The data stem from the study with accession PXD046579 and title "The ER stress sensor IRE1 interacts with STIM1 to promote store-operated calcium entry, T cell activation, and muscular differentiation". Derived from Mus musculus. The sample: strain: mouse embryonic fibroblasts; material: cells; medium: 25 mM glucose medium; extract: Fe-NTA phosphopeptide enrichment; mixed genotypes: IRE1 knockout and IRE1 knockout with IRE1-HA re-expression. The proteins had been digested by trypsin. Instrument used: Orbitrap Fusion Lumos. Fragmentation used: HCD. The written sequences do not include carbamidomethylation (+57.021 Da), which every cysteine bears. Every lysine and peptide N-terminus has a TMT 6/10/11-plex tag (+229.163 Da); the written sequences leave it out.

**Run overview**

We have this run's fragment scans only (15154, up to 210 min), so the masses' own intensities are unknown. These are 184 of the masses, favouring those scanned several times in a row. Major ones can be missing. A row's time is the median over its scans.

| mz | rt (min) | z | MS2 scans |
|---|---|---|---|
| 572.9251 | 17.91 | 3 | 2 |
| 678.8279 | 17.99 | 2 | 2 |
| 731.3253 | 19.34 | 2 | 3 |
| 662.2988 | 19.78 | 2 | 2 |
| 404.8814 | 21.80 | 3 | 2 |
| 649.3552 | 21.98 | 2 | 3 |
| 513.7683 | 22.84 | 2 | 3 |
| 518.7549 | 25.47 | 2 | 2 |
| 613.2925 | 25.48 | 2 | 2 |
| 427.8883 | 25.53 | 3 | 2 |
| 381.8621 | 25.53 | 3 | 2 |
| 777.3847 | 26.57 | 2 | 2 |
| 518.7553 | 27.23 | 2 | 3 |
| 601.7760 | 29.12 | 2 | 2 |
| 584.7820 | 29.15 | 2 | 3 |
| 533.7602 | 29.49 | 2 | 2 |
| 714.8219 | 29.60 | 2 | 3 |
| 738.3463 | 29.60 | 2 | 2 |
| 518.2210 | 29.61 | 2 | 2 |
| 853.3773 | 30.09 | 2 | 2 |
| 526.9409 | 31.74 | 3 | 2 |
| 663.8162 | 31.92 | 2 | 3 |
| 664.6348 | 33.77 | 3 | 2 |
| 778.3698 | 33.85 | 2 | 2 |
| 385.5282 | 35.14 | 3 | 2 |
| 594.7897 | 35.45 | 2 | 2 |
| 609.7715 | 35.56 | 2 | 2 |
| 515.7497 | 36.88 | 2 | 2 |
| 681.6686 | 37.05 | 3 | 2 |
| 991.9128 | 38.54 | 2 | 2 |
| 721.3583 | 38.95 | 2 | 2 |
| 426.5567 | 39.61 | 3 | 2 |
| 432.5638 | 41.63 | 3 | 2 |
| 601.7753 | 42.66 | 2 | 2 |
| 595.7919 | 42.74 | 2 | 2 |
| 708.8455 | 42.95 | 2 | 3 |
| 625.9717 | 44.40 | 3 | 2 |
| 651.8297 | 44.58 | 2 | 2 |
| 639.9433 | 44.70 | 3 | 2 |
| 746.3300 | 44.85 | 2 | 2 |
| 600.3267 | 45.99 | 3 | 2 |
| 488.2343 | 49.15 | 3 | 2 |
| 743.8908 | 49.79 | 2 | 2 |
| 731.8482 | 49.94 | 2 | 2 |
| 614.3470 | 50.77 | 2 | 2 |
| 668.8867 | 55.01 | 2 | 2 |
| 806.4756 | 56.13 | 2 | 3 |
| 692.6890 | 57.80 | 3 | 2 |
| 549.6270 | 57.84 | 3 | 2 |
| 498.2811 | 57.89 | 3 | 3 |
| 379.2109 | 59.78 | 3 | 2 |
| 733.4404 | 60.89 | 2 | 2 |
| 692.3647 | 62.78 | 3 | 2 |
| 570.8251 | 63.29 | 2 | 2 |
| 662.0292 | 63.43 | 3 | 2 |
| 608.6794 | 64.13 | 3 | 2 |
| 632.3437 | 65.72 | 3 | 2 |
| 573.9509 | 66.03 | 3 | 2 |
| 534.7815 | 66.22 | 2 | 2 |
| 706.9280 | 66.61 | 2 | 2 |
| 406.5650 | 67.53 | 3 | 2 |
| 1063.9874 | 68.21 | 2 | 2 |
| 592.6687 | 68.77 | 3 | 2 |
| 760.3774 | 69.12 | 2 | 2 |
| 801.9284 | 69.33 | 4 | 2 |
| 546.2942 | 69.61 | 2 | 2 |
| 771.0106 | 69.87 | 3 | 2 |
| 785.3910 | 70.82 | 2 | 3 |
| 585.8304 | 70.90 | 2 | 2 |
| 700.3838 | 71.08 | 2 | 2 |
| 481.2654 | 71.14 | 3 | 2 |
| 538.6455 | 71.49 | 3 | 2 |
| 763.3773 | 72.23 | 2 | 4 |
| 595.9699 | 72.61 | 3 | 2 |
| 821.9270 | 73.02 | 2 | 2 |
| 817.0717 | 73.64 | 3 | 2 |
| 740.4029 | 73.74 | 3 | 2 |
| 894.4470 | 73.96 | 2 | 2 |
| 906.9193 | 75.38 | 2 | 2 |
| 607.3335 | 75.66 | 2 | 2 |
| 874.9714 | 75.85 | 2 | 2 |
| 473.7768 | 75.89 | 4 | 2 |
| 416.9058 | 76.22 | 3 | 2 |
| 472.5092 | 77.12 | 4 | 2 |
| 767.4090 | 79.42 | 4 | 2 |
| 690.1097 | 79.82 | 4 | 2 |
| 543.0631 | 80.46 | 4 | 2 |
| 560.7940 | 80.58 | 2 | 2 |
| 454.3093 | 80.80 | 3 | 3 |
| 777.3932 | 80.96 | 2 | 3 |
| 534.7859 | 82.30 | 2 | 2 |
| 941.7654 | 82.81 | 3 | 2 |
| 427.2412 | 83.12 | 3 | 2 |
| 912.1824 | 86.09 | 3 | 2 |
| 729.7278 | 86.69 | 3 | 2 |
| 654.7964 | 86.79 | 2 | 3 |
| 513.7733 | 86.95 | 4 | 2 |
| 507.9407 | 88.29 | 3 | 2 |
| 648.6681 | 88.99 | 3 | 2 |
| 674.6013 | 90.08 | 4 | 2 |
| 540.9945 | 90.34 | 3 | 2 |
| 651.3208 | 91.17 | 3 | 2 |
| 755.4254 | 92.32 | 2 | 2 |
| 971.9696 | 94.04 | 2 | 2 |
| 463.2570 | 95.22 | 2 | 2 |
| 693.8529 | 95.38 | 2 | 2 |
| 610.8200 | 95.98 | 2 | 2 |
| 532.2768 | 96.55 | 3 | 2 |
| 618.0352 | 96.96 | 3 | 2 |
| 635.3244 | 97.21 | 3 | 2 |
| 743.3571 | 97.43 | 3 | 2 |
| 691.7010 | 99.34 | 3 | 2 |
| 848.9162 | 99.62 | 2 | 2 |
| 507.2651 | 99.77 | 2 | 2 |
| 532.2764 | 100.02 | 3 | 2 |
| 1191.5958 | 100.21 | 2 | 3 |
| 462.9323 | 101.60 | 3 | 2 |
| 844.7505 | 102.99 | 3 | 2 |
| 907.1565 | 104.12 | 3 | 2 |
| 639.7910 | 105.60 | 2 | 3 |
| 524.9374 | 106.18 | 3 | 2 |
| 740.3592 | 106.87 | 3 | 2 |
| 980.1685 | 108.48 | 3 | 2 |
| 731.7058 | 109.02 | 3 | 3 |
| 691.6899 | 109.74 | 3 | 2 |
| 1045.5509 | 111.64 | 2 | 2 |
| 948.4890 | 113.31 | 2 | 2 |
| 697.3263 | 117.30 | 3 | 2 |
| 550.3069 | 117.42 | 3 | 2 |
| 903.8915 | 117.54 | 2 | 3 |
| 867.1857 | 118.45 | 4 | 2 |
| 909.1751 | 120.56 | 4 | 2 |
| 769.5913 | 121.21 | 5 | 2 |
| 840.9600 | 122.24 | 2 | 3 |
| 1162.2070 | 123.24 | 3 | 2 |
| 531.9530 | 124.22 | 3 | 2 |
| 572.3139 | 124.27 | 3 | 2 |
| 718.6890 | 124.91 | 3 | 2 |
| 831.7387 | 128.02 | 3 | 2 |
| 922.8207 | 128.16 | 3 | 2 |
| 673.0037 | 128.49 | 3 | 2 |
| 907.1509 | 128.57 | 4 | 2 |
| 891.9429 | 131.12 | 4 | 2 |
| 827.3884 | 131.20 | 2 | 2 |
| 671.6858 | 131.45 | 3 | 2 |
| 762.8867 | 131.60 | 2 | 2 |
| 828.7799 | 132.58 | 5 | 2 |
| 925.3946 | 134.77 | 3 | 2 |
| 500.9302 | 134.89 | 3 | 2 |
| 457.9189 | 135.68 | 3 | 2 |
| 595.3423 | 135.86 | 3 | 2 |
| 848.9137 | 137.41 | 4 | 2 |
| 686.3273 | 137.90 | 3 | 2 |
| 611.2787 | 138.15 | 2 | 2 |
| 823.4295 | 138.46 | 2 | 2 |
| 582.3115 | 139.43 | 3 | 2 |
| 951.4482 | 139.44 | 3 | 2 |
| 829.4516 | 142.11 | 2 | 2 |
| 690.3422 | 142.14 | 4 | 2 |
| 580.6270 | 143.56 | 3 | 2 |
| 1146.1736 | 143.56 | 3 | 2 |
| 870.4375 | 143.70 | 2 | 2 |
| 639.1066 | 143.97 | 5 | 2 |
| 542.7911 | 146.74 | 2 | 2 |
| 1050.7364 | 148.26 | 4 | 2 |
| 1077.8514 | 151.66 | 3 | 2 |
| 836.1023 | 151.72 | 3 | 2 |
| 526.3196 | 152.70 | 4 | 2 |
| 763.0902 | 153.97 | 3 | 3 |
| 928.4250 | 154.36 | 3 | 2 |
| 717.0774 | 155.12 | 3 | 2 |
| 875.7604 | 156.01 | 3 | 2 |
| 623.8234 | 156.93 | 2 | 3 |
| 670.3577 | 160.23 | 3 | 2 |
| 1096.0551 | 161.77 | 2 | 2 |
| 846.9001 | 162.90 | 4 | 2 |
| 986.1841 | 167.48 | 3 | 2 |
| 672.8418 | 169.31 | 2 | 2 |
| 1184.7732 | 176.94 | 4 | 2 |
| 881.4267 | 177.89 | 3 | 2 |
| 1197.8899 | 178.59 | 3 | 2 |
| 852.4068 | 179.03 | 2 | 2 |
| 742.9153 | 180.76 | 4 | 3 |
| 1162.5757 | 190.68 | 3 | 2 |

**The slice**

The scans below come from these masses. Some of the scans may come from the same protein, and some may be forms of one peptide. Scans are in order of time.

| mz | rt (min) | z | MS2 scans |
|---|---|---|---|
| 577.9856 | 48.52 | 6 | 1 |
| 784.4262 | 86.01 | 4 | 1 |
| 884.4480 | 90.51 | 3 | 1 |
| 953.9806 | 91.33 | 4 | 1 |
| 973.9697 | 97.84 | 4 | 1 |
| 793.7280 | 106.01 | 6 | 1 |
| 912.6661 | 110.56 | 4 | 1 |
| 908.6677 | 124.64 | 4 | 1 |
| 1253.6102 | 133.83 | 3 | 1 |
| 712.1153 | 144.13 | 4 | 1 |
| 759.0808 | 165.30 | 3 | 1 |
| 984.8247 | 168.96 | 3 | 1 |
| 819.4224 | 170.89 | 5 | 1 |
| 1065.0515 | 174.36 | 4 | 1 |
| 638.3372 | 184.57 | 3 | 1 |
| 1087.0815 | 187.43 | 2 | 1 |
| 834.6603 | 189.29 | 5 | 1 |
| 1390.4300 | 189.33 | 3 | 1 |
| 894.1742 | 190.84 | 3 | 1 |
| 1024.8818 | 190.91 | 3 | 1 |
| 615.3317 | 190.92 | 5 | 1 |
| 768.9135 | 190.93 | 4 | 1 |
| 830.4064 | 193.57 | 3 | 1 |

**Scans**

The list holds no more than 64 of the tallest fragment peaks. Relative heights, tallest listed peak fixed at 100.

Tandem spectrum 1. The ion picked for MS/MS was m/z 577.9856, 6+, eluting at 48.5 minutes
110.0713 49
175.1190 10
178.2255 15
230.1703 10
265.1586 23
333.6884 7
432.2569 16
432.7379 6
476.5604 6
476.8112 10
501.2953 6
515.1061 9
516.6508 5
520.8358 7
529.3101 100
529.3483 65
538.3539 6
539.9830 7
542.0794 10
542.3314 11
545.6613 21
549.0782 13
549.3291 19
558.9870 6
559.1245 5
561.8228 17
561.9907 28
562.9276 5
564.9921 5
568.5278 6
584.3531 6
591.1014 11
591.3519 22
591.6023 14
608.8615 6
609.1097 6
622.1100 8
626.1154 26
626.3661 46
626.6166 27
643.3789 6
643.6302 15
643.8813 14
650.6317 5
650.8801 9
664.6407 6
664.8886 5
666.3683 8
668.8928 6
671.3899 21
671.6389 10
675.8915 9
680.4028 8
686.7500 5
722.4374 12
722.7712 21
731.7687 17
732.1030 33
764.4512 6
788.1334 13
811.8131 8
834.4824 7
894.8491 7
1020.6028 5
Best hit: RGHS(ph)AQIAKPIRPGQHPAASPTHPGTVR (0.30); or RGHSAQIAKPIRPGQHPAAS(ph)PTHPGTVR (0.30)
Assigned peaks (best match): 175.1190 is y1+; 432.2569 is y4+; 529.3101 is y5+; 265.1586 is y5++; 666.3683 is y6+; 333.6884 is y6++; 432.7379 is y8++; 110.0713 is imm H; 230.1703 is whole tag

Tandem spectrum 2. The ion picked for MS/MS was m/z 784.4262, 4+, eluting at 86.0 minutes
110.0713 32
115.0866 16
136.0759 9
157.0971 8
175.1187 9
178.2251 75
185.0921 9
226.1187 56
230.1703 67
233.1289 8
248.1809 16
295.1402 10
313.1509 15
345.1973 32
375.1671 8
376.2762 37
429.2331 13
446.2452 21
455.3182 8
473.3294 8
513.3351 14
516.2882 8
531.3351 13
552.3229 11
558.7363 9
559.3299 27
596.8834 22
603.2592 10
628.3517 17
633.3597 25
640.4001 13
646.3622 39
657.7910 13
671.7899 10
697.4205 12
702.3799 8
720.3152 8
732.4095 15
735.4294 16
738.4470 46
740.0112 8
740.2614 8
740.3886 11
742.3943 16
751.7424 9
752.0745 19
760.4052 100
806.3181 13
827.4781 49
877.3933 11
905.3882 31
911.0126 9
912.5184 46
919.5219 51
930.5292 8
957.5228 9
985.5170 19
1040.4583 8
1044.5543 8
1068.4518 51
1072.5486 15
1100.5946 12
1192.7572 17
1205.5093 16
Best hit: DTLSNPQSPQPSPYNSPKPQHK (0.99)
Assigned peaks: 376.2762 is y1+; 513.3351 is y2+; 738.4470 is y4+; 1192.7572 is y6+; 596.8834 is y6++; 640.4001 is y7++; 697.4205 is y8++; 827.4781 is y10++; 919.5219 is y12++; 345.1973 is b1+; 446.2452 is b2+; 559.3299 is b3+; 646.3622 is b4+; 760.4052 is b5+; 985.5170 is b7+; 1072.5486 is b8+; 911.0126 is y12-NH3++; 628.3517 is b4-H2O+; 742.3943 is b5-H2O+; 531.3351 is a3+; 732.4095 is a5+; 957.5228 is a7+; 1044.5543 is a8+; 157.0971 is int(SP-CO); 185.0921 is int(SP); 226.1187 is int(PQ); 295.1402 is int(PQS-H2O); 313.1509 is int(PQS); 375.1671 is int(PYN); 455.3182 is int(PK); 110.0713 is imm H; 136.0759 is imm Y; 230.1703 is whole tag

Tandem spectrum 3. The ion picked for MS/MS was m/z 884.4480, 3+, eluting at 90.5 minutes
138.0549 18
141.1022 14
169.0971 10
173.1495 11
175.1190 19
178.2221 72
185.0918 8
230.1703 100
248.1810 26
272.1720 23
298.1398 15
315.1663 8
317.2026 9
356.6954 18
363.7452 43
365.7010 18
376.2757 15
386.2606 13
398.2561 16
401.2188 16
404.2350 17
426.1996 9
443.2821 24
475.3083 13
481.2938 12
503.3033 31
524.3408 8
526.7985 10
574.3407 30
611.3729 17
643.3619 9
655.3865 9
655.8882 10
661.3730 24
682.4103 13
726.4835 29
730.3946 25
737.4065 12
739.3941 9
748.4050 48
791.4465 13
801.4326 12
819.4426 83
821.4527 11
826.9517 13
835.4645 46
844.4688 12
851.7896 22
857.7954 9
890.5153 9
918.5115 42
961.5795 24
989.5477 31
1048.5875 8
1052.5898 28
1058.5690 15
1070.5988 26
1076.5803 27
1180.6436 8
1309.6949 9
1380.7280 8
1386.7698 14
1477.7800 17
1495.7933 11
Best hit: SSVASSAVASPAEQPCS(ph)PKPR (0.99)
Assigned peaks: 175.1190 is y1+; 272.1720 is y2+; 726.4835 is y4+; 363.7452 is y4++; 317.2026 is b1+; 404.2350 is b2+; 503.3033 is b3+; 574.3407 is b4+; 661.3730 is b5+; 748.4050 is b6+; 819.4426 is b7+; 918.5115 is b8+; 989.5477 is b9+; 1076.5803 is b10+; 398.2561 is y5-H3PO4++; 1052.5898 is y7-H3PO4+; 526.7985 is y7-H3PO4++; 1180.6436 is y8-H3PO4+; 1309.6949 is y9-H3PO4+; 1380.7280 is y10-H3PO4+; 1477.7800 is y11-H3PO4+; 739.3941 is y11-H3PO4++; 643.3619 is b5-H2O+; 730.3946 is b6-H2O+; 801.4326 is b7-H2O+; 1058.5690 is b10-H2O+; 475.3083 is a3+; 791.4465 is a7+; 890.5153 is a8+; 1048.5875 is a10+; 851.7896 is prec-H3PO4+++; 141.1022 is int(PA-CO); 169.0971 is int(PA); 185.0918 is int(SP); 298.1398 is int(PAE); 426.1996 is int(PAEQ); 230.1703 is whole tag

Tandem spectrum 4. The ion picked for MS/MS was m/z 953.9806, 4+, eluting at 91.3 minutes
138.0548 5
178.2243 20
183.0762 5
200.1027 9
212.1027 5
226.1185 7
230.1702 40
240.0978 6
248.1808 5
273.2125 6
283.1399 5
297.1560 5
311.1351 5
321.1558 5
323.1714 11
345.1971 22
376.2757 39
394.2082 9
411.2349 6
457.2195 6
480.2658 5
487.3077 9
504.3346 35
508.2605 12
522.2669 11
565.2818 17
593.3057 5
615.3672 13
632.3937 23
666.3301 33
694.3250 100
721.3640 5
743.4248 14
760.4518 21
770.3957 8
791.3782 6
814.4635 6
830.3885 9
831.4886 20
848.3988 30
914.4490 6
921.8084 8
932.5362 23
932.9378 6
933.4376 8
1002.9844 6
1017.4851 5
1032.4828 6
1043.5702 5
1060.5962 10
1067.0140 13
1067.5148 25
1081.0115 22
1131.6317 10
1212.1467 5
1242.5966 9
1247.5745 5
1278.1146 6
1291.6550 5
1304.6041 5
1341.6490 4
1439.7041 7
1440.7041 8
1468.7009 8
Best hit: DYGEPGPSSGAGSPYGRPAQPPQAQAQTAQQQK (0.99)
Assigned peaks: 376.2757 is y1+; 504.3346 is y2+; 632.3937 is y3+; 760.4518 is y4+; 831.4886 is y5+; 932.5362 is y6+; 1060.5962 is y7+; 1131.6317 is y8+; 345.1971 is b1+; 508.2605 is b2+; 565.2818 is b3+; 694.3250 is b4+; 791.3782 is b5+; 848.3988 is b6+; 1032.4828 is b8+; 1247.5745 is b11+; 1304.6041 is b12+; 932.9378 is b17++; 1081.0115 is b20++; 1341.6490 is b25++; 487.3077 is y2-NH3+; 615.3672 is y3-NH3+; 743.4248 is y4-NH3+; 814.4635 is y5-NH3+; 1043.5702 is y7-NH3+; 830.3885 is b6-H2O+; 480.2658 is a2+; 666.3301 is a4+; 200.1027 is int(AQ); 226.1185 is int(QP); 297.1560 is int(PAQ); 323.1714 is int(QPP); 394.2082 is int(PAQP); 522.2669 is int(PPQAQ); 593.3057 is int(PPQAQA); 230.1702 is whole tag; 933.4376 is b17++ iso1

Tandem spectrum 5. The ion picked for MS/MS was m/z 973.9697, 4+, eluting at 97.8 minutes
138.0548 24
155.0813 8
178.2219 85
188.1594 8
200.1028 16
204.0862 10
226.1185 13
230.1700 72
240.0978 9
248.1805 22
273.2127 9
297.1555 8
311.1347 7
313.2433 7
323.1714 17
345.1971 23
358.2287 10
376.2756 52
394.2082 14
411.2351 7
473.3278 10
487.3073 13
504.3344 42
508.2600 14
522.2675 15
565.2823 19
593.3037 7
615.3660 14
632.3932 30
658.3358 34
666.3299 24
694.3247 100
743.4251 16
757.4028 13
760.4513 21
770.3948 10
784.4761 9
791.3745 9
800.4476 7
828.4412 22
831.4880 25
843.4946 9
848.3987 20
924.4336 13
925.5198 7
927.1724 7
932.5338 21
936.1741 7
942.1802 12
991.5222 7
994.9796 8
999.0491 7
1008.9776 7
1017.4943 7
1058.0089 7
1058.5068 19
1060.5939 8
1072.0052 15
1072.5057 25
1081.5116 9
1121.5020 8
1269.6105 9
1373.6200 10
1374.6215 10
Best hit: DYGEPGPSSGAGS(ph)PYGRPAQPPQAQAQTAQQQK (0.50); or DYGEPGPS(ph)SGAGSPYGRPAQPPQAQAQTAQQQK (0.20); or DYGEPGPSS(ph)GAGSPYGRPAQPPQAQAQTAQQQK (0.20)
Assigned peaks (best match): 376.2756 is y1+; 504.3344 is y2+; 632.3932 is y3+; 760.4513 is y4+; 831.4880 is y5+; 932.5338 is y6+; 1060.5939 is y7+; 345.1971 is b1+; 508.2600 is b2+; 565.2823 is b3+; 694.3247 is b4+; 791.3745 is b5+; 848.3987 is b6+; 487.3073 is y2-NH3+; 615.3660 is y3-NH3+; 743.4251 is y4-NH3+; 1373.6200 is b13-H3PO4+; 1072.0052 is b20-H3PO4++; 666.3299 is a4+; 297.1555 is int(PAQ); 323.1714 is int(QPP); 394.2082 is int(PAQP); 522.2675 is int(PPQAQ); 593.3037 is int(PPQAQA); 230.1700 is whole tag; 1072.5057 is b20-H3PO4++ iso1; 1374.6215 is b13-H3PO4+ iso1

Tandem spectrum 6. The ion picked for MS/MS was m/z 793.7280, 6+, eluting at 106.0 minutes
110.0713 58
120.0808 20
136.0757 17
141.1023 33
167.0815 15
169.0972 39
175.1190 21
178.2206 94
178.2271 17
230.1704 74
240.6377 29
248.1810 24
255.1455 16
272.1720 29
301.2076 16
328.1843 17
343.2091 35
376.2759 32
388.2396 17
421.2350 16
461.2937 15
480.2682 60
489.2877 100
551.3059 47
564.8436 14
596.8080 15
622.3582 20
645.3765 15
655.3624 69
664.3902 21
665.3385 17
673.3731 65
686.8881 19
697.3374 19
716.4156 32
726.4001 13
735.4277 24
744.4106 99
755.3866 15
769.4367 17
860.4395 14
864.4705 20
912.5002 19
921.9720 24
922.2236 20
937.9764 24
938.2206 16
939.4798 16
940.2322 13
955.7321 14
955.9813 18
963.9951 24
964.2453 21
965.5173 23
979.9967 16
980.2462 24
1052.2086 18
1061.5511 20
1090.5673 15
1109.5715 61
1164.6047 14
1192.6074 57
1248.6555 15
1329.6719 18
Best hit: unassigned

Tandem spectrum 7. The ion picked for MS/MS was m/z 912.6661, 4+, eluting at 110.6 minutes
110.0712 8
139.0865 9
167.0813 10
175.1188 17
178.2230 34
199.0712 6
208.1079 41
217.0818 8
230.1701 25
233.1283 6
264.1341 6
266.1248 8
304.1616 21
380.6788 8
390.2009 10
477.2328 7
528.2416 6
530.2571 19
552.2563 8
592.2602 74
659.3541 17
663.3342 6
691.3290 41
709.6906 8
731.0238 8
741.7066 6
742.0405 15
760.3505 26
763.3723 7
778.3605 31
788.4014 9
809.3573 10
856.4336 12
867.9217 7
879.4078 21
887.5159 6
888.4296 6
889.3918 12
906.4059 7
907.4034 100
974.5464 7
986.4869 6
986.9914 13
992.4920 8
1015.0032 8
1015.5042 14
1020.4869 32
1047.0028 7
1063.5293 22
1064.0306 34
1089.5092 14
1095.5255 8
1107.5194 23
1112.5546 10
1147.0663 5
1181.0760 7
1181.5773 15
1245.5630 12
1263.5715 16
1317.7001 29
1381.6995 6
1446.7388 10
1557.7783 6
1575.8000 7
Best hit: CSDVSELSSS(ph)PPGPYHQEPYM(ox)SKPEER (0.85); or CSDVSELSS(ph)SPPGPYHQEPYM(ox)SKPEER (0.10)
Assigned peaks (best match): 175.1188 is y1+; 304.1616 is y2+; 530.2571 is y4+; 887.5159 is y5+; 974.5464 is y6+; 1381.6995 is y9+; 888.4296 is y12++; 1047.0028 is y15++; 1095.5255 is y16++; 390.2009 is b1+; 477.2328 is b2+; 592.2602 is b3+; 691.3290 is b4+; 778.3605 is b5+; 907.4034 is b6+; 1020.4869 is b7+; 1107.5194 is b8+; 1317.7001 is y9-CH4SO+; 1446.7388 is y10-CH4SO+; 856.4336 is y12-CH4SO++; 1015.0032 is y15-CH4SO++; 1063.5293 is y16-CH4SO++; 760.3505 is b5-H2O+; 889.3918 is b6-H2O+; 1089.5092 is b8-H2O+; 1263.5715 is b10-H3PO4+; 663.3342 is a4+; 879.4078 is a6+; 992.4920 is a7+; 199.0712 is int(SE-H2O); 217.0818 is int(SE); 266.1248 is int(HQ); 552.2563 is int(PGPYH); 110.0712 is imm H; 230.1701 is whole tag; 1015.5042 is y15-CH4SO++ iso1; 1064.0306 is y16-CH4SO++ iso1

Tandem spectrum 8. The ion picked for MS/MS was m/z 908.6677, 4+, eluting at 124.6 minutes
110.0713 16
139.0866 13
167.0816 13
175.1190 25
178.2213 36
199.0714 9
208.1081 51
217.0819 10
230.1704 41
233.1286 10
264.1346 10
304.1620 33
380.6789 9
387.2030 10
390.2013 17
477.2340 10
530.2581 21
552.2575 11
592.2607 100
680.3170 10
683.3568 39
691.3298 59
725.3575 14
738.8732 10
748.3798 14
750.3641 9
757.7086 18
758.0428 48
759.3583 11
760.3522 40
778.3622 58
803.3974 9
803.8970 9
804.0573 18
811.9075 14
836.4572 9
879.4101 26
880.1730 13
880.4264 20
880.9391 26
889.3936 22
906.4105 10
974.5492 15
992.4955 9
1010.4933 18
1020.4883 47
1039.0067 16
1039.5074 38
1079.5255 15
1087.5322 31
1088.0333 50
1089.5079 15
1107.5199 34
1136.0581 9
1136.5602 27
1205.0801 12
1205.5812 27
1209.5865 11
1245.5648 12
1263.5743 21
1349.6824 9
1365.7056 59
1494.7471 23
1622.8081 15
Relative to scan 7, this peptide measures about 15.99 Da lighter. Shared peaks include scan 7's b4+, b5+, b7+, b8+, y1+, y2+, y4+ and y6+. Shifted by that mass, divided by the ion's charge: that scan's y9+ to 1365.7056, y15++ to 1039.0067, y16++ to 1087.5322.
Best hit: CSDVSELSSS(ph)PPGPYHQEPYMSKPEER (0.85); or CSDVSELSS(ph)SPPGPYHQEPYMSKPEER (0.10)
Assigned peaks (best match): 175.1190 is y1+; 304.1620 is y2+; 530.2581 is y4+; 974.5492 is y6+; 1365.7056 is y9+; 683.3568 is y9++; 1494.7471 is y10+; 1622.8081 is y11+; 811.9075 is y11++; 1010.4933 is y14++; 1039.0067 is y15++; 1087.5322 is y16++; 725.3575 is y16+++; 1136.0581 is y17++; 757.7086 is y17+++; 390.2013 is b1+; 477.2340 is b2+; 592.2607 is b3+; 691.3298 is b4+; 778.3622 is b5+; 1020.4883 is b7+; 1107.5199 is b8+; 738.8732 is y10-H2O++; 803.3974 is y11-NH3++; 760.3522 is b5-H2O+; 889.3936 is b6-H2O+; 1089.5079 is b8-H2O+; 1263.5743 is b10-H3PO4+; 750.3641 is a5+; 992.4955 is a7+; 1079.5255 is a8+; 199.0714 is int(SE-H2O); 217.0819 is int(SE); 552.2575 is int(PGPYH); 680.3170 is int(PGPYHQ); 836.4572 is int(PYMSK); 110.0713 is imm H; 230.1704 is whole tag; 803.8970 is y11-NH3++ iso1; 1039.5074 is y15++ iso1; 1088.0333 is y16++ iso1

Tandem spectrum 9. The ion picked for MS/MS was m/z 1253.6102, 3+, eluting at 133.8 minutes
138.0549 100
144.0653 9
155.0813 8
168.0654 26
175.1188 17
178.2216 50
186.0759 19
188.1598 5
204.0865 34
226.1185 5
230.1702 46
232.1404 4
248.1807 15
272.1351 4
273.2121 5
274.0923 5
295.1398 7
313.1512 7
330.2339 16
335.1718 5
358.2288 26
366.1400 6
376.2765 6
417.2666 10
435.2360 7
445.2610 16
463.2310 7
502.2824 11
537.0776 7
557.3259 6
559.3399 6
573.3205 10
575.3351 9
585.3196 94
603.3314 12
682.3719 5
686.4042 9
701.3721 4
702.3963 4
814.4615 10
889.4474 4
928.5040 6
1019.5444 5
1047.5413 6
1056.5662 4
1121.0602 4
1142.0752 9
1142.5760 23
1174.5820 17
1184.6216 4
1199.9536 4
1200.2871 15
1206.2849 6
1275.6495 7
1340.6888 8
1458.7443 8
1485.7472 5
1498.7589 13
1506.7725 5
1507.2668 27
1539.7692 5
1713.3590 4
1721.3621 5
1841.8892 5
Best hit: QSGT(ph)PPGM(ox)GAPGIPGASIVGGAGGREPSTTSGGGQLNR (0.85)
Assigned peaks: 175.1188 is y1+; 701.3721 is y7+; 889.4474 is y9+; 1174.5820 is y12+; 1142.0752 is y25++; 1275.6495 is y28++; 358.2288 is b1+; 445.2610 is b2+; 502.2824 is b3+; 272.1351 is y2-NH3+; 585.3196 is b4-H3PO4+; 682.3719 is b5-H3PO4+; 330.2339 is a1+; 417.2666 is a2+; 226.1185 is int(GAP); 313.1512 is int(PGAS); 230.1702 is whole tag; 1142.5760 is y25++ iso1

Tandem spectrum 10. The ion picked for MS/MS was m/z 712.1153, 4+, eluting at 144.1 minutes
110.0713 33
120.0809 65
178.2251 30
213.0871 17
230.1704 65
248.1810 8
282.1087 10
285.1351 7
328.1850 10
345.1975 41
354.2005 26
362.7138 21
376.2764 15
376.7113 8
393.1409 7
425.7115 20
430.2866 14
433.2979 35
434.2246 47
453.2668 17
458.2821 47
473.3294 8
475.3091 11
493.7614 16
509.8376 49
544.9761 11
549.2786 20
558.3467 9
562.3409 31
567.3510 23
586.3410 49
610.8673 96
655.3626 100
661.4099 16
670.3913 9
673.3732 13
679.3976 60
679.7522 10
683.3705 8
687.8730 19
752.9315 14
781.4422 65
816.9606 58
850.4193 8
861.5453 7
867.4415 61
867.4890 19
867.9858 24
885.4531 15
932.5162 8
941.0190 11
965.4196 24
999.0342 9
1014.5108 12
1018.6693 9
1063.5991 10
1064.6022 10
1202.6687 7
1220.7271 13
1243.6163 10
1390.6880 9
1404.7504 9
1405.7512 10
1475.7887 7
Best hit: DLQS(ph)PDFTAGFHSDKVEGK (0.99)
Assigned peaks: 376.2764 is y1+; 433.2979 is y2+; 562.3409 is y3+; 661.4099 is y4+; 1018.6693 is y5+; 509.8376 is y5++; 567.3510 is y6++; 1220.7271 is y7+; 610.8673 is y7++; 679.3976 is y8++; 453.2668 is y8+++; 752.9315 is y9++; 781.4422 is y10++; 816.9606 is y11++; 544.9761 is y11+++; 867.4890 is y12++; 941.0190 is y13++; 345.1975 is b1+; 458.2821 is b2+; 586.3410 is b3+; 965.4196 is b6+; 670.3913 is y8-H2O++; 655.3626 is b4-H3PO4+; 867.4415 is b6-H3PO4+; 1014.5108 is b7-H3PO4+; 1243.6163 is b10-H3PO4+; 1390.6880 is b11-H3PO4+; 430.2866 is a2+; 558.3467 is a3+; 213.0871 is int(PD); 285.1351 is int(FH); 110.0713 is imm H; 120.0809 is imm F; 230.1704 is whole tag; 867.9858 is y12++ iso1

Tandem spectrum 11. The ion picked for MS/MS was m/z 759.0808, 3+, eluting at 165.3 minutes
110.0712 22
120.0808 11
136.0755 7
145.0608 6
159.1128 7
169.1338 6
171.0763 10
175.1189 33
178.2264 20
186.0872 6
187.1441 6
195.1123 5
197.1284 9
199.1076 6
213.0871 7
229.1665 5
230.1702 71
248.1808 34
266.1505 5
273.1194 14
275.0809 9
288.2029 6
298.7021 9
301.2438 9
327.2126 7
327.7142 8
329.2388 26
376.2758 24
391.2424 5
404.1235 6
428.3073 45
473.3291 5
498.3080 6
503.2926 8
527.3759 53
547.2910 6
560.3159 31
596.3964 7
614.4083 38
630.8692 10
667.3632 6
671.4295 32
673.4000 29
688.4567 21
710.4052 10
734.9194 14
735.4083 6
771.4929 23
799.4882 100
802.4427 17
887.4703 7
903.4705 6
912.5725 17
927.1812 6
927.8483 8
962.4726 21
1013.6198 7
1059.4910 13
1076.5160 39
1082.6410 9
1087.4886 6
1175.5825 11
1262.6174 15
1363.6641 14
Best hit: VVVSGQLTSVNCEIGNTIR (0.99)
Assigned peaks: 175.1189 is y1+; 288.2029 is y2+; 503.2926 is y4+; 560.3159 is y5+; 673.4000 is y6+; 802.4427 is y7+; 962.4726 is y8+; 1076.5160 is y9+; 1175.5825 is y10+; 1262.6174 is y11+; 1363.6641 is y12+; 329.2388 is b1+; 428.3073 is b2+; 527.3759 is b3+; 614.4083 is b4+; 671.4295 is b5+; 799.4882 is b6+; 912.5725 is b7+; 1013.6198 is b8+; 1059.4910 is y9-NH3+; 596.3964 is b4-H2O+; 1082.6410 is b9-H2O+; 301.2438 is a1+; 771.4929 is a6+; 145.0608 is int(SG); 186.0872 is int(GQ); 273.1194 is int(SGQ); 275.0809 is int(NC); 404.1235 is int(NCE); 230.1702 is whole tag

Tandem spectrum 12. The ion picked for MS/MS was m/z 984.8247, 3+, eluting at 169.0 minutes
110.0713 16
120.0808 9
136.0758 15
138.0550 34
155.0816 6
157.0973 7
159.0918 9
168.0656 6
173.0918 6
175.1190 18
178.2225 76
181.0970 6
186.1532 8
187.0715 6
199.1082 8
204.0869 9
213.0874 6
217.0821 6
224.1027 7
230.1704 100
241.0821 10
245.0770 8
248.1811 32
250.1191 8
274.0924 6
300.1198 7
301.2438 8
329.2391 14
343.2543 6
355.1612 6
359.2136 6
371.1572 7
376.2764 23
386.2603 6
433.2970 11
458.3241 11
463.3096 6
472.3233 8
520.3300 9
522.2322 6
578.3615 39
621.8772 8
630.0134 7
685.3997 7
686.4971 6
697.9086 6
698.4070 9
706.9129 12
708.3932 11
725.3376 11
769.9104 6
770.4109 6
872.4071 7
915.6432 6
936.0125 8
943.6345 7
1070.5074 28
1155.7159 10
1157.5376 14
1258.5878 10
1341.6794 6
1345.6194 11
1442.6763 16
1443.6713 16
Best hit: VKLGSPDSTS(ph)PSTSPTFWNYSR (0.90); or VKLGSPDST(ph)SPSTSPTFWNYSR (0.05)
Assigned peaks (best match): 175.1190 is y1+; 725.3376 is y5+; 872.4071 is y6+; 1070.5074 is y8+; 1157.5376 is y9+; 1258.5878 is y10+; 1345.6194 is y11+; 1442.6763 is y12+; 329.2391 is b1+; 686.4971 is b2+; 943.6345 is b5+; 472.3233 is b5++; 1155.7159 is b7+; 578.3615 is b7++; 621.8772 is b8++; 522.2322 is y4-NH3+; 706.9129 is b10-H3PO4++; 301.2438 is a1+; 915.6432 is a5+; 300.1198 is int(SPD); 120.0808 is imm F; 136.0758 is imm Y; 159.0918 is imm W; 230.1704 is whole tag; 1443.6713 is y12+ iso1

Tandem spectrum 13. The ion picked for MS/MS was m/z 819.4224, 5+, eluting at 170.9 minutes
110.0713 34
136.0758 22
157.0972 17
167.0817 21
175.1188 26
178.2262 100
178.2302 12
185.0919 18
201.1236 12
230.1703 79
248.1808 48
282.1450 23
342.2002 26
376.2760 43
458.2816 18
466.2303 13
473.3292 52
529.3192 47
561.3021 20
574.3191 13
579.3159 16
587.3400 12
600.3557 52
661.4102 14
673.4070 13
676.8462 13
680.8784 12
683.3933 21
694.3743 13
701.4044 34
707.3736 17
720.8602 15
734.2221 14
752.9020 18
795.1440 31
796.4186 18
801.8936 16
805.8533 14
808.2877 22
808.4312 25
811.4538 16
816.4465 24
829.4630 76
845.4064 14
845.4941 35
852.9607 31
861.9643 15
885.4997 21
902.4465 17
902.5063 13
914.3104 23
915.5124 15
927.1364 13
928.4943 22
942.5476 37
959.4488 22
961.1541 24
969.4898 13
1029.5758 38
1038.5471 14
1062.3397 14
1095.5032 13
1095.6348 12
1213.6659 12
Best hit: DLAATQISPSPPSPSIQGQSVLSYSPSRS(ph)PSTSPK (0.75); or DLAATQISPSPPSPSIQGQSVLSYSPS(ph)RSPSTSPK (0.15); or DLAATQISPSPPSPSIQGQSVLSYS(ph)PSRSPSTSPK (0.05)
Assigned peaks (best match): 376.2760 is y1+; 473.3292 is y2+; 661.4102 is y4+; 845.4941 is y6+; 676.8462 is y10++; 801.8936 is y12++; 845.4064 is y13++; 458.2816 is b2+; 529.3192 is b3+; 600.3557 is b4+; 701.4044 is b5+; 829.4630 is b6+; 942.5476 is b7+; 1029.5758 is b8+; 1213.6659 is b10+; 752.9020 is y12-H3PO4++; 796.4186 is y13-H3PO4++; 852.9607 is y14-H3PO4++; 1038.5471 is y18-H3PO4++; 683.3933 is b5-H2O+; 811.4538 is b6-H2O+; 673.4070 is a5+; 157.0972 is int(SP-CO); 167.0817 is int(SP-H2O); 185.0919 is int(SP); 201.1236 is int(IS); 282.1450 is int(PSP); 466.2303 is int(PSPPS); 579.3159 is int(PPSPSI); 136.0758 is imm Y; 230.1703 is whole tag

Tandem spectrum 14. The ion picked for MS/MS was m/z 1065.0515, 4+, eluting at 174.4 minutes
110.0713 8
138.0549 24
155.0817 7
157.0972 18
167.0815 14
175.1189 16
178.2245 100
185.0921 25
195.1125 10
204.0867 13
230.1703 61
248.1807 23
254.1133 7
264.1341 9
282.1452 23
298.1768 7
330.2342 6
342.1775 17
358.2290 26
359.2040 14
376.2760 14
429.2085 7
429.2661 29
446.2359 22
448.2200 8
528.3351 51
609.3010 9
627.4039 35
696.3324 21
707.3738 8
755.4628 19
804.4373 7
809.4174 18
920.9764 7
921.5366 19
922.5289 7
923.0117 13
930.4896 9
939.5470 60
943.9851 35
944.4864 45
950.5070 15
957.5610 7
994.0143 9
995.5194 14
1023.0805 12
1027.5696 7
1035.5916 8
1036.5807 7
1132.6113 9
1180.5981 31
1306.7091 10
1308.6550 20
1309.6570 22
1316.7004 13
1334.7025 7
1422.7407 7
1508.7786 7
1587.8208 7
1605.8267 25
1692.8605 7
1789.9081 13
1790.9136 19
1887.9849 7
Best hit: QAVVQTTPPRDLAATQIS(ph)PSPPSPSIQGQSVLSYSPSR (0.30); or QAVVQTTPPRDLAATQISPS(ph)PPSPSIQGQSVLSYSPSR (0.25); or QAVVQTTPPRDLAAT(ph)QISPSPPSPSIQGQSVLSYSPSR (0.20); or QAVVQTT(ph)PPRDLAATQISPSPPSPSIQGQSVLSYSPSR (0.10)
Assigned peaks (best match): 175.1189 is y1+; 359.2040 is y3+; 446.2359 is y4+; 609.3010 is y5+; 696.3324 is y6+; 809.4174 is y7+; 995.5194 is y9+; 1180.5981 is y11+; 1308.6550 is y12+; 1508.7786 is y14+; 1605.8267 is y15+; 1692.8605 is y16+; 1789.9081 is y17+; 943.9851 is y18++; 358.2290 is b1+; 429.2661 is b2+; 528.3351 is b3+; 627.4039 is b4+; 755.4628 is b5+; 957.5610 is b7+; 342.1775 is y3-NH3+; 429.2085 is y4-NH3+; 1587.8208 is y15-H2O+; 939.5470 is b7-H2O+; 330.2342 is a1+; 157.0972 is int(PS-CO); 167.0815 is int(PS-H2O); 185.0921 is int(PS); 195.1125 is int(PP); 264.1341 is int(PSP-H2O); 282.1452 is int(PSP); 298.1768 is int(PSI); 230.1703 is whole tag; 944.4864 is y18++ iso1; 1309.6570 is y12+ iso1; 1790.9136 is y17+ iso1

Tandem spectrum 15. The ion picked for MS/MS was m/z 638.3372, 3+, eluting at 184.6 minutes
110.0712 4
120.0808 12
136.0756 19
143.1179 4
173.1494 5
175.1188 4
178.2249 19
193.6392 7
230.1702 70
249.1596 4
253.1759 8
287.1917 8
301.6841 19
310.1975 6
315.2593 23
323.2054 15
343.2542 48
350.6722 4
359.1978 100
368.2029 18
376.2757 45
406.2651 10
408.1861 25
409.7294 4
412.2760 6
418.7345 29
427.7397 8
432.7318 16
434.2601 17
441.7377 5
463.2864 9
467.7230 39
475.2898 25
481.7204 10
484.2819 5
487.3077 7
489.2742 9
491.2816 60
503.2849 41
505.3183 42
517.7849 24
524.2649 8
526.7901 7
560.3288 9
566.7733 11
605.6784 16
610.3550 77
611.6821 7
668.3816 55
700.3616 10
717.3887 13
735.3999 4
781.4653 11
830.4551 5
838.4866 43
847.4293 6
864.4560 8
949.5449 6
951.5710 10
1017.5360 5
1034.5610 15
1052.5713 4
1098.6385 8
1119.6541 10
Best hit: RFS(ph)DFLGLYEK (0.99)
Assigned peaks: 376.2757 is y1+; 505.3183 is y2+; 668.3816 is y3+; 781.4653 is y4+; 838.4866 is y5+; 951.5710 is y6+; 1098.6385 is y7+; 193.6392 is b1++; 350.6722 is b3++; 408.1861 is b4++; 481.7204 is b5++; 566.7733 is b7++; 487.3077 is y2-H2O+; 301.6841 is b3-H3PO4++; 717.3887 is b4-H3PO4+; 359.1978 is b4-H3PO4++; 864.4560 is b5-H3PO4+; 432.7318 is b5-H3PO4++; 489.2742 is b6-H3PO4++; 1034.5610 is b7-H3PO4+; 517.7849 is b7-H3PO4++; 605.6784 is prec-H3PO4+++; 120.0808 is imm F; 136.0756 is imm Y; 230.1702 is whole tag

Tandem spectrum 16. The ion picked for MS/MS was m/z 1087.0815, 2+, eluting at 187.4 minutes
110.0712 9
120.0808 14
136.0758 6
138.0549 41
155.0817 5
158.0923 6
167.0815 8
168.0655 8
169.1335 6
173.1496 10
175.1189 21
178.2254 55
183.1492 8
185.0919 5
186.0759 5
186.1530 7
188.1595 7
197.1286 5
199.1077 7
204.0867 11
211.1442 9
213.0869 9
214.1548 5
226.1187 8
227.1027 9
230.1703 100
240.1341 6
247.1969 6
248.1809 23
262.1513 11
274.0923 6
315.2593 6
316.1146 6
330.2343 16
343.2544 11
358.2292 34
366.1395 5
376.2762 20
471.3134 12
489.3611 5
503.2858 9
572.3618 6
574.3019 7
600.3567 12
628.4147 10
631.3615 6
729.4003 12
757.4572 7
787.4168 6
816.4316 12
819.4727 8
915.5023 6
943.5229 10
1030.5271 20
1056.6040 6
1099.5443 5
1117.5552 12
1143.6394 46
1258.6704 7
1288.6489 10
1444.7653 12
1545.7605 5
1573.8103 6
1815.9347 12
Best hit: QLEESVDSLGEELVQLR (0.99)
Assigned peaks: 175.1189 is y1+; 628.4147 is y5+; 757.4572 is y6+; 943.5229 is y8+; 1056.6040 is y9+; 1143.6394 is y10+; 1258.6704 is y11+; 1444.7653 is y13+; 1573.8103 is y14+; 1815.9347 is y16+; 358.2292 is b1+; 471.3134 is b2+; 600.3567 is b3+; 729.4003 is b4+; 816.4316 is b5+; 915.5023 is b6+; 1030.5271 is b7+; 1117.5552 is b8+; 1545.7605 is b12+; 158.0923 is y1-NH3+; 1099.5443 is b8-H2O+; 330.2343 is a1+; 572.3618 is a3+; 316.1146 is int(GEE); 230.1703 is whole tag

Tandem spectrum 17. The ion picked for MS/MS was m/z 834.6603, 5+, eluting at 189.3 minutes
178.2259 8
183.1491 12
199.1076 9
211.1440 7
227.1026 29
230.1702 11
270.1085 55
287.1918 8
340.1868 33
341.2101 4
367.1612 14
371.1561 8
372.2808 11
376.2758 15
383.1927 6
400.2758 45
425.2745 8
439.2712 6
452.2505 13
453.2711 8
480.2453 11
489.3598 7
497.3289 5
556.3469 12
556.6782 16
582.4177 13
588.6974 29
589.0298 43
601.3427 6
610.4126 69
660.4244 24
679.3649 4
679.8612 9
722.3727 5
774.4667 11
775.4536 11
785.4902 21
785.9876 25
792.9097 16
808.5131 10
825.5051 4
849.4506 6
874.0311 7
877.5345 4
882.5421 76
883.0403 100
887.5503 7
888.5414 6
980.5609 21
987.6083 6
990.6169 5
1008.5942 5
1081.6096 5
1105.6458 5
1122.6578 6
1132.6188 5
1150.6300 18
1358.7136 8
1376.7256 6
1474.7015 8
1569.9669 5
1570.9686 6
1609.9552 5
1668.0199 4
Best hit: GIPLPTGDTS(ph)PEPELLPGDPLPPPKEVINGNIK (0.98)
Assigned peaks: 376.2758 is y1+; 489.3598 is y2+; 660.4244 is y4+; 774.4667 is y5+; 887.5503 is y6+; 1569.9669 is y10+; 785.4902 is y10++; 556.3469 is y11+++; 882.5421 is y12++; 588.6974 is y12+++; 987.6083 is y14++; 287.1918 is b1+; 400.2758 is b2+; 497.3289 is b3+; 610.4126 is b4+; 808.5131 is b6+; 980.5609 is b8+; 1081.6096 is b9+; 1474.7015 is b12+; 825.5051 is y11-NH3++; 874.0311 is y12-NH3++; 1150.6300 is b10-H3PO4+; 1376.7256 is b12-H3PO4+; 372.2808 is a2+; 582.4177 is a4+; 183.1491 is int(IP-CO); 199.1076 is int(PT); 211.1440 is int(IP); 227.1026 is int(PE); 270.1085 is int(PGD); 340.1868 is int(PEL); 367.1612 is int(PGDP); 371.1561 is int(PTGD); 383.1927 is int(LPGD); 453.2711 is int(PELL); 480.2453 is int(PGDPL); 679.3649 is int(PEPELL); 877.5345 is int(PPPKEV); 230.1702 is whole tag; 556.6782 is y11+++ iso1; 589.0298 is y12+++ iso1; 785.9876 is y10++ iso1; 883.0403 is y12++ iso1; 1570.9686 is y10+ iso1

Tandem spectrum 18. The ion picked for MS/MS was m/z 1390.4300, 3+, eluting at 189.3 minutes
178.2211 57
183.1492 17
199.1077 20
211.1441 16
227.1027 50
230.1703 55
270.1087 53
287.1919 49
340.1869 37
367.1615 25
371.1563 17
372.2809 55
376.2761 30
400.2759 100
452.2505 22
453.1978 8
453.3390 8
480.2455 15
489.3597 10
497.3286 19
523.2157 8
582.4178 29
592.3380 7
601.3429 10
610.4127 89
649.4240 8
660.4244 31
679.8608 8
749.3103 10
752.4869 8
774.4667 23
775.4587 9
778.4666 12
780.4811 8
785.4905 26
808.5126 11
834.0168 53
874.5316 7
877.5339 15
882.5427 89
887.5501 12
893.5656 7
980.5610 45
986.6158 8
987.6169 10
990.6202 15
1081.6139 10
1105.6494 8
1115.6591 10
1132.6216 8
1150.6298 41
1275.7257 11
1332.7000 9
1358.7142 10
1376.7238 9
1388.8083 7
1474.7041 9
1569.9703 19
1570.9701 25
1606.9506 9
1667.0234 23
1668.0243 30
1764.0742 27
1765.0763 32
Same neutral mass as scan 17, at another charge and at about the same time. The peaks in common include scan 17's y2+, y4+, y5+, y6+, y10+, y10++, y12++ and y14++.
Best hit: GIPLPTGDTS(ph)PEPELLPGDPLPPPKEVINGNIK (0.98)
Assigned peaks: 376.2761 is y1+; 489.3597 is y2+; 660.4244 is y4+; 774.4667 is y5+; 887.5501 is y6+; 986.6158 is y7+; 1115.6591 is y8+; 1569.9703 is y10+; 785.4905 is y10++; 1667.0234 is y11+; 834.0168 is y11++; 1764.0742 is y12+; 882.5427 is y12++; 987.6169 is y14++; 287.1919 is b1+; 400.2759 is b2+; 497.3286 is b3+; 610.4127 is b4+; 808.5126 is b6+; 980.5610 is b8+; 1081.6139 is b9+; 1474.7041 is b12+; 1150.6298 is b10-H3PO4+; 1376.7238 is b12-H3PO4+; 372.2809 is a2+; 582.4178 is a4+; 183.1492 is int(IP-CO); 199.1077 is int(PT); 211.1441 is int(IP); 227.1027 is int(PE); 270.1087 is int(PGD); 340.1869 is int(PEL); 367.1615 is int(PGDP); 371.1563 is int(PTGD); 453.1978 is int(PEPE); 480.2455 is int(PGDPL); 649.4240 is int(PPPK); 778.4666 is int(PPPKE); 780.4811 is int(PPKEV); 877.5339 is int(PPPKEV); 893.5656 is int(PPKEVI); 230.1703 is whole tag; 1570.9701 is y10+ iso1; 1668.0243 is y11+ iso1; 1765.0763 is y12+ iso1

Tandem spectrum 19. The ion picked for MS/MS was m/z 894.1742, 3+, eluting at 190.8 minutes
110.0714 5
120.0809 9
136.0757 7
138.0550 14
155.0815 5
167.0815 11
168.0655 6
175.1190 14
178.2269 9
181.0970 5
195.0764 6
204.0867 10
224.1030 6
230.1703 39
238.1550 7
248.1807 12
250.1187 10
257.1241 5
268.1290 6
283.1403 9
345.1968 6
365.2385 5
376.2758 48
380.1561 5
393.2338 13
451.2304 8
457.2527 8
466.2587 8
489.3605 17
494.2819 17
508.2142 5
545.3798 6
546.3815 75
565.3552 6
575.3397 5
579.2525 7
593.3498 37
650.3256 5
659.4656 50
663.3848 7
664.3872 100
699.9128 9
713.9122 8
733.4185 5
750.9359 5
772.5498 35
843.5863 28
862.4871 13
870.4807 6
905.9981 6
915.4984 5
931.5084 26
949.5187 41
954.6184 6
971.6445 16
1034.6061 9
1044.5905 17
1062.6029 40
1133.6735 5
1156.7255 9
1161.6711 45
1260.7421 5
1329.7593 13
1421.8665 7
Best hit: YTVAPTSLVVS(ph)PGQQALLGLK (0.99)
Assigned peaks: 376.2758 is y1+; 489.3605 is y2+; 546.3815 is y3+; 659.4656 is y4+; 772.5498 is y5+; 843.5863 is y6+; 971.6445 is y7+; 1156.7255 is y9+; 1044.5905 is y18++; 393.2338 is b1+; 494.2819 is b2+; 593.3498 is b3+; 664.3872 is b4+; 862.4871 is b6+; 949.5187 is b7+; 1062.6029 is b8+; 1161.6711 is b9+; 1260.7421 is b10+; 954.6184 is y7-NH3+; 1421.8665 is y12-H3PO4+; 575.3397 is b3-H2O+; 931.5084 is b7-H2O+; 1329.7593 is b11-H3PO4+; 365.2385 is a1+; 565.3552 is a3+; 1034.6061 is a8+; 1133.6735 is a9+; 155.0815 is int(PG); 257.1241 is int(QQ); 283.1403 is int(PGQ); 136.0757 is imm Y; 230.1703 is whole tag

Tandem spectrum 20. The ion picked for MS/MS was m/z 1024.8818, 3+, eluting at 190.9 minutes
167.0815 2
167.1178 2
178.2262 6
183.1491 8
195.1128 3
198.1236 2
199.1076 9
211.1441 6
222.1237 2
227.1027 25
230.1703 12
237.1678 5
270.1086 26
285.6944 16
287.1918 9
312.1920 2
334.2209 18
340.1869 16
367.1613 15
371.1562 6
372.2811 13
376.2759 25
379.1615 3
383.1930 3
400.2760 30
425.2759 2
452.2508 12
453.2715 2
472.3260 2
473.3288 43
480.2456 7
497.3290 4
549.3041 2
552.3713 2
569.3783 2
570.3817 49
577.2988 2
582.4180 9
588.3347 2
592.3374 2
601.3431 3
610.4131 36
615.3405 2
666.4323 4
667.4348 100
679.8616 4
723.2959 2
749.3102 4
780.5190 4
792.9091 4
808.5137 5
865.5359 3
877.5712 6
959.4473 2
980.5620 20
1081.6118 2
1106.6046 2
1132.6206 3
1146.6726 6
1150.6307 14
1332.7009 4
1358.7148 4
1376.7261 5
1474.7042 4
Relative to scan 17, the neutral mass is about 1096.64 Da lighter. Shared peaks include scan 17's b2+, b3+, b4+, b6+, b8+, b9+, b12+ and y1+. Moved by the same mass, divided by the ion's charge: scan 17's y10+ to 473.3288 (y2+ here), y10++ to 237.1678 (y2++ here), y12++ to 334.2209 (y4++ here).
Best hit: GIPLPTGDTS(ph)PEPELLPGDPLPPPK (0.98)
Assigned peaks: 376.2759 is y1+; 473.3288 is y2+; 237.1678 is y2++; 570.3817 is y3+; 285.6944 is y3++; 667.4348 is y4+; 334.2209 is y4++; 780.5190 is y5+; 877.5712 is y6+; 1146.6726 is y9+; 287.1918 is b1+; 400.2760 is b2+; 497.3290 is b3+; 610.4131 is b4+; 808.5137 is b6+; 865.5359 is b7+; 980.5620 is b8+; 1081.6118 is b9+; 1474.7042 is b12+; 552.3713 is y3-H2O+; 1150.6307 is b10-H3PO4+; 1376.7261 is b12-H3PO4+; 372.2811 is a2+; 582.4180 is a4+; 167.1178 is int(PP-CO); 183.1491 is int(IP-CO); 195.1128 is int(PP); 199.1076 is int(PT); 211.1441 is int(IP); 227.1027 is int(PE); 270.1086 is int(PGD); 312.1920 is int(LPT); 340.1869 is int(PEL); 367.1613 is int(PGDP); 371.1562 is int(PTGD); 383.1930 is int(LPGD); 453.2715 is int(PELL); 480.2456 is int(PGDPL); 577.2988 is int(PGDPLP); 230.1703 is whole tag

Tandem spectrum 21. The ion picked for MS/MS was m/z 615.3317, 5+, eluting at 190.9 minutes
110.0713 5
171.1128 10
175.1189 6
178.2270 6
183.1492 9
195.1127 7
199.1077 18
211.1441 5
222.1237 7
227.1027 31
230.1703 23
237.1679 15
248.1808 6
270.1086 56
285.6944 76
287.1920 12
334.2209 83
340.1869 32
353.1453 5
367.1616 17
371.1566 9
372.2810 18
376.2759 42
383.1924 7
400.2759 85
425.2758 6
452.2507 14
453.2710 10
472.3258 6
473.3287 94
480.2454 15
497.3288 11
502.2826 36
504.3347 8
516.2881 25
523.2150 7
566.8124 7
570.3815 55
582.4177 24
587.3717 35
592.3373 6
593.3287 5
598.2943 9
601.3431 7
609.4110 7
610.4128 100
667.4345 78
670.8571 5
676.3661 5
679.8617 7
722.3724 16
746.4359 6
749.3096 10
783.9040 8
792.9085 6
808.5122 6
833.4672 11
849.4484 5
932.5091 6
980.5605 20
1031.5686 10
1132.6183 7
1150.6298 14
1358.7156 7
The same neutral mass as scan 20, at another charge and at about the same time. Recurring here: scan 20's b8+, y1+, y2+, y2++, y3+, y3++, y4+ and y4++.
Best hit: GIPLPTGDTS(ph)PEPELLPGDPLPPPK (0.70); or GIPLPTGDT(ph)SPEPELLPGDPLPPPK (0.15)
Assigned peaks (best match): 376.2759 is y1+; 473.3287 is y2+; 237.1679 is y2++; 570.3815 is y3+; 285.6944 is y3++; 667.4345 is y4+; 334.2209 is y4++; 287.1920 is b1+; 400.2759 is b2+; 497.3288 is b3+; 610.4128 is b4+; 808.5122 is b6+; 980.5605 is b8+; 1150.6298 is b10-H3PO4+; 372.2810 is a2+; 582.4177 is a4+; 171.1128 is int(PT-CO); 183.1492 is int(IP-CO); 195.1127 is int(PP); 199.1077 is int(PT); 211.1441 is int(IP); 227.1027 is int(PE); 270.1086 is int(PGD); 340.1869 is int(PEL); 367.1616 is int(PGDP); 371.1566 is int(PTGD); 383.1924 is int(LPGD); 453.2710 is int(PELL); 480.2454 is int(PGDPL); 230.1703 is whole tag

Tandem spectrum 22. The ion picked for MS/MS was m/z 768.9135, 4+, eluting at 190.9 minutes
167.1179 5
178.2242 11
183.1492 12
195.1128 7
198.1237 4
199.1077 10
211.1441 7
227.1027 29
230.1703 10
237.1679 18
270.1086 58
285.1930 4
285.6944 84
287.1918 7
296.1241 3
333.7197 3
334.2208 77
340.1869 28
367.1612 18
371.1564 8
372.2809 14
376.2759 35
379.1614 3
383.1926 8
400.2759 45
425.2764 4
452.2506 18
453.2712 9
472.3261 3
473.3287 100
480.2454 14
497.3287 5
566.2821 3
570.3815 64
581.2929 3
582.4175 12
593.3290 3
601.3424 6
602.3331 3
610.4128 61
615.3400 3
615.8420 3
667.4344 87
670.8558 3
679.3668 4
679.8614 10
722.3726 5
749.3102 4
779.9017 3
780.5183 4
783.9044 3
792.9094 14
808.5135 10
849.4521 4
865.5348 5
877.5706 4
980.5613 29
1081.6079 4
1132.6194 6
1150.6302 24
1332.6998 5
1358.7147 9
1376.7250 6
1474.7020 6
The same neutral mass as scan 20, at another charge and at about the same time. The peaks in common include that scan's y2+, y2++, y3+, y3++, y4+, y4++, y5+ and y6+.
Best hit: GIPLPTGDTS(ph)PEPELLPGDPLPPPK (0.95)
Assigned peaks: 376.2759 is y1+; 473.3287 is y2+; 237.1679 is y2++; 570.3815 is y3+; 285.6944 is y3++; 667.4344 is y4+; 334.2208 is y4++; 780.5183 is y5+; 877.5706 is y6+; 287.1918 is b1+; 400.2759 is b2+; 497.3287 is b3+; 610.4128 is b4+; 808.5135 is b6+; 865.5348 is b7+; 980.5613 is b8+; 1081.6079 is b9+; 1474.7020 is b12+; 1150.6302 is b10-H3PO4+; 1376.7250 is b12-H3PO4+; 372.2809 is a2+; 582.4175 is a4+; 167.1179 is int(PP-CO); 183.1492 is int(IP-CO); 195.1128 is int(PP); 199.1077 is int(PT); 211.1441 is int(IP); 227.1027 is int(PE); 270.1086 is int(PGD); 340.1869 is int(PEL); 367.1612 is int(PGDP); 371.1564 is int(PTGD); 383.1926 is int(LPGD); 453.2712 is int(PELL); 480.2454 is int(PGDPL); 566.2821 is int(PEPEL); 581.2929 is int(PLPTGD); 679.3668 is int(PEPELL); 230.1703 is whole tag

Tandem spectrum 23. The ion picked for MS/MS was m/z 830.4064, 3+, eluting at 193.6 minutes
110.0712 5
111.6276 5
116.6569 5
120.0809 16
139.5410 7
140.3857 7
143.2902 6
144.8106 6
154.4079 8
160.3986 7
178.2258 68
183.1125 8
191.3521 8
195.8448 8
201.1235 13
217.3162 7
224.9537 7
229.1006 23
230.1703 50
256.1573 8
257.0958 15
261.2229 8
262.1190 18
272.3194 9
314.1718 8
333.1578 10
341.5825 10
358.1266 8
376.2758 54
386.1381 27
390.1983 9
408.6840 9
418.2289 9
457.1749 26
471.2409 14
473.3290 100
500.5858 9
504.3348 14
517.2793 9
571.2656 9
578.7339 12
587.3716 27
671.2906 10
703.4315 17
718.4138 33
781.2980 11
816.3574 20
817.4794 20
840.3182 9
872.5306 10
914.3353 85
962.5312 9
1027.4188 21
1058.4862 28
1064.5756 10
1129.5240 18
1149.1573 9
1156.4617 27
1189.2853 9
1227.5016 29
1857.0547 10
Best hit: GDS(ph)ETDLEALFNAVMNPK (0.98)
Assigned peaks: 376.2758 is y1+; 473.3290 is y2+; 587.3716 is y3+; 718.4138 is y4+; 817.4794 is y5+; 914.3353 is b6+; 1027.4188 is b7+; 1156.4617 is b8+; 1227.5016 is b9+; 471.2409 is b3-H3PO4+; 781.2980 is b5-H2O+; 816.3574 is b6-H3PO4+; 1058.4862 is b8-H3PO4+; 1129.5240 is b9-H3PO4+; 262.1190 is int(FN); 314.1718 is int(LEA); 333.1578 is int(FNA); 120.0809 is imm F; 230.1703 is whole tag

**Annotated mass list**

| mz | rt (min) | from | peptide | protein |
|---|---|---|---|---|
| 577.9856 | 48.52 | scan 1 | RGHS(ph)AQIAKPIRPGQHPAASPTHPGTVR (only a guess) | Kif5b, if the peptide is right |
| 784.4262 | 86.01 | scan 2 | DTLSNPQSPQPSPYNSPKPQHK | Nedd4l |
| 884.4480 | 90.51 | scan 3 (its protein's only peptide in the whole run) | SSVASSAVASPAEQPCS(ph)PKPR | Paxip1 (rests on one peptide) |
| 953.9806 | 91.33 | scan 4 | DYGEPGPSSGAGSPYGRPAQPPQAQAQTAQQQK | Fosl1 |
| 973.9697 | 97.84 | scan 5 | DYGEPGPSSGAGS(ph)PYGRPAQPPQAQAQTAQQQK (site uncertain) | Fosl1 |
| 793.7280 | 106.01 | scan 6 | unknown | - |
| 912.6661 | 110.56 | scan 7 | CSDVSELSSS(ph)PPGPYHQEPYM(ox)SKPEER (site uncertain) | Prkab1 |
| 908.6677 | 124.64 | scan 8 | CSDVSELSSS(ph)PPGPYHQEPYMSKPEER (site uncertain) | Prkab1 |
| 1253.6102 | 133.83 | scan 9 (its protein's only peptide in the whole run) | QSGT(ph)PPGM(ox)GAPGIPGASIVGGAGGREPSTTSGGGQLNR | Relch (rests on one peptide) |
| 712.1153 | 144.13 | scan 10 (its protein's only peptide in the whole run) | DLQS(ph)PDFTAGFHSDKVEGK | Ibtk (rests on one peptide) |
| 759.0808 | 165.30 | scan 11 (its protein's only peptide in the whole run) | VVVSGQLTSVNCEIGNTIR | Ifi202 (rests on one peptide) |
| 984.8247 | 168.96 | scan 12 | VKLGSPDSTS(ph)PSTSPTFWNYSR (site uncertain) | Tmem209 |
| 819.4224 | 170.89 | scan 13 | DLAATQISPSPPSPSIQGQSVLSYSPSRS(ph)PSTSPK (site uncertain) | Tmem209 |
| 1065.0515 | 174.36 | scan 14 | QAVVQTTPPRDLAATQIS(ph)PSPPSPSIQGQSVLSYSPSR (site uncertain) | Tmem209 |
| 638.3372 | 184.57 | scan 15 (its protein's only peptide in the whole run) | RFS(ph)DFLGLYEK | Snx1 (rests on one peptide) |
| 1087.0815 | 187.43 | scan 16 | QLEESVDSLGEELVQLR | Kif5b |
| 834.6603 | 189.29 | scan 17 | GIPLPTGDTS(ph)PEPELLPGDPLPPPKEVINGNIK | Eif3g |
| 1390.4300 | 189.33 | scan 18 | GIPLPTGDTS(ph)PEPELLPGDPLPPPKEVINGNIK | Eif3g |
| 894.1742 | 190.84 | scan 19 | YTVAPTSLVVS(ph)PGQQALLGLK | Tmem209 |
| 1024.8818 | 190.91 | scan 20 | GIPLPTGDTS(ph)PEPELLPGDPLPPPK | Eif3g |
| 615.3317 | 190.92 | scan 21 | GIPLPTGDTS(ph)PEPELLPGDPLPPPK (site uncertain) | Eif3g |
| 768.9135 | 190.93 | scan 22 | GIPLPTGDTS(ph)PEPELLPGDPLPPPK | Eif3g |
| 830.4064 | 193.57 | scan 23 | GDS(ph)ETDLEALFNAVMNPK | Yap1 |

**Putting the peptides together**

- Scans 12, 13, 14 and 19: 4 peptides of Transmembrane protein 209 (Tmem209, Q8BRG8). These scans cover residues 88-153 and 256-277 of its 561 residues.
- Scans 17, 18, 20, 21 and 22: 2 peptides of Eukaryotic translation initiation factor 3 subunit G (Eif3g, Q9Z1D1). These scans cover residues 33-65 of its 320 residues.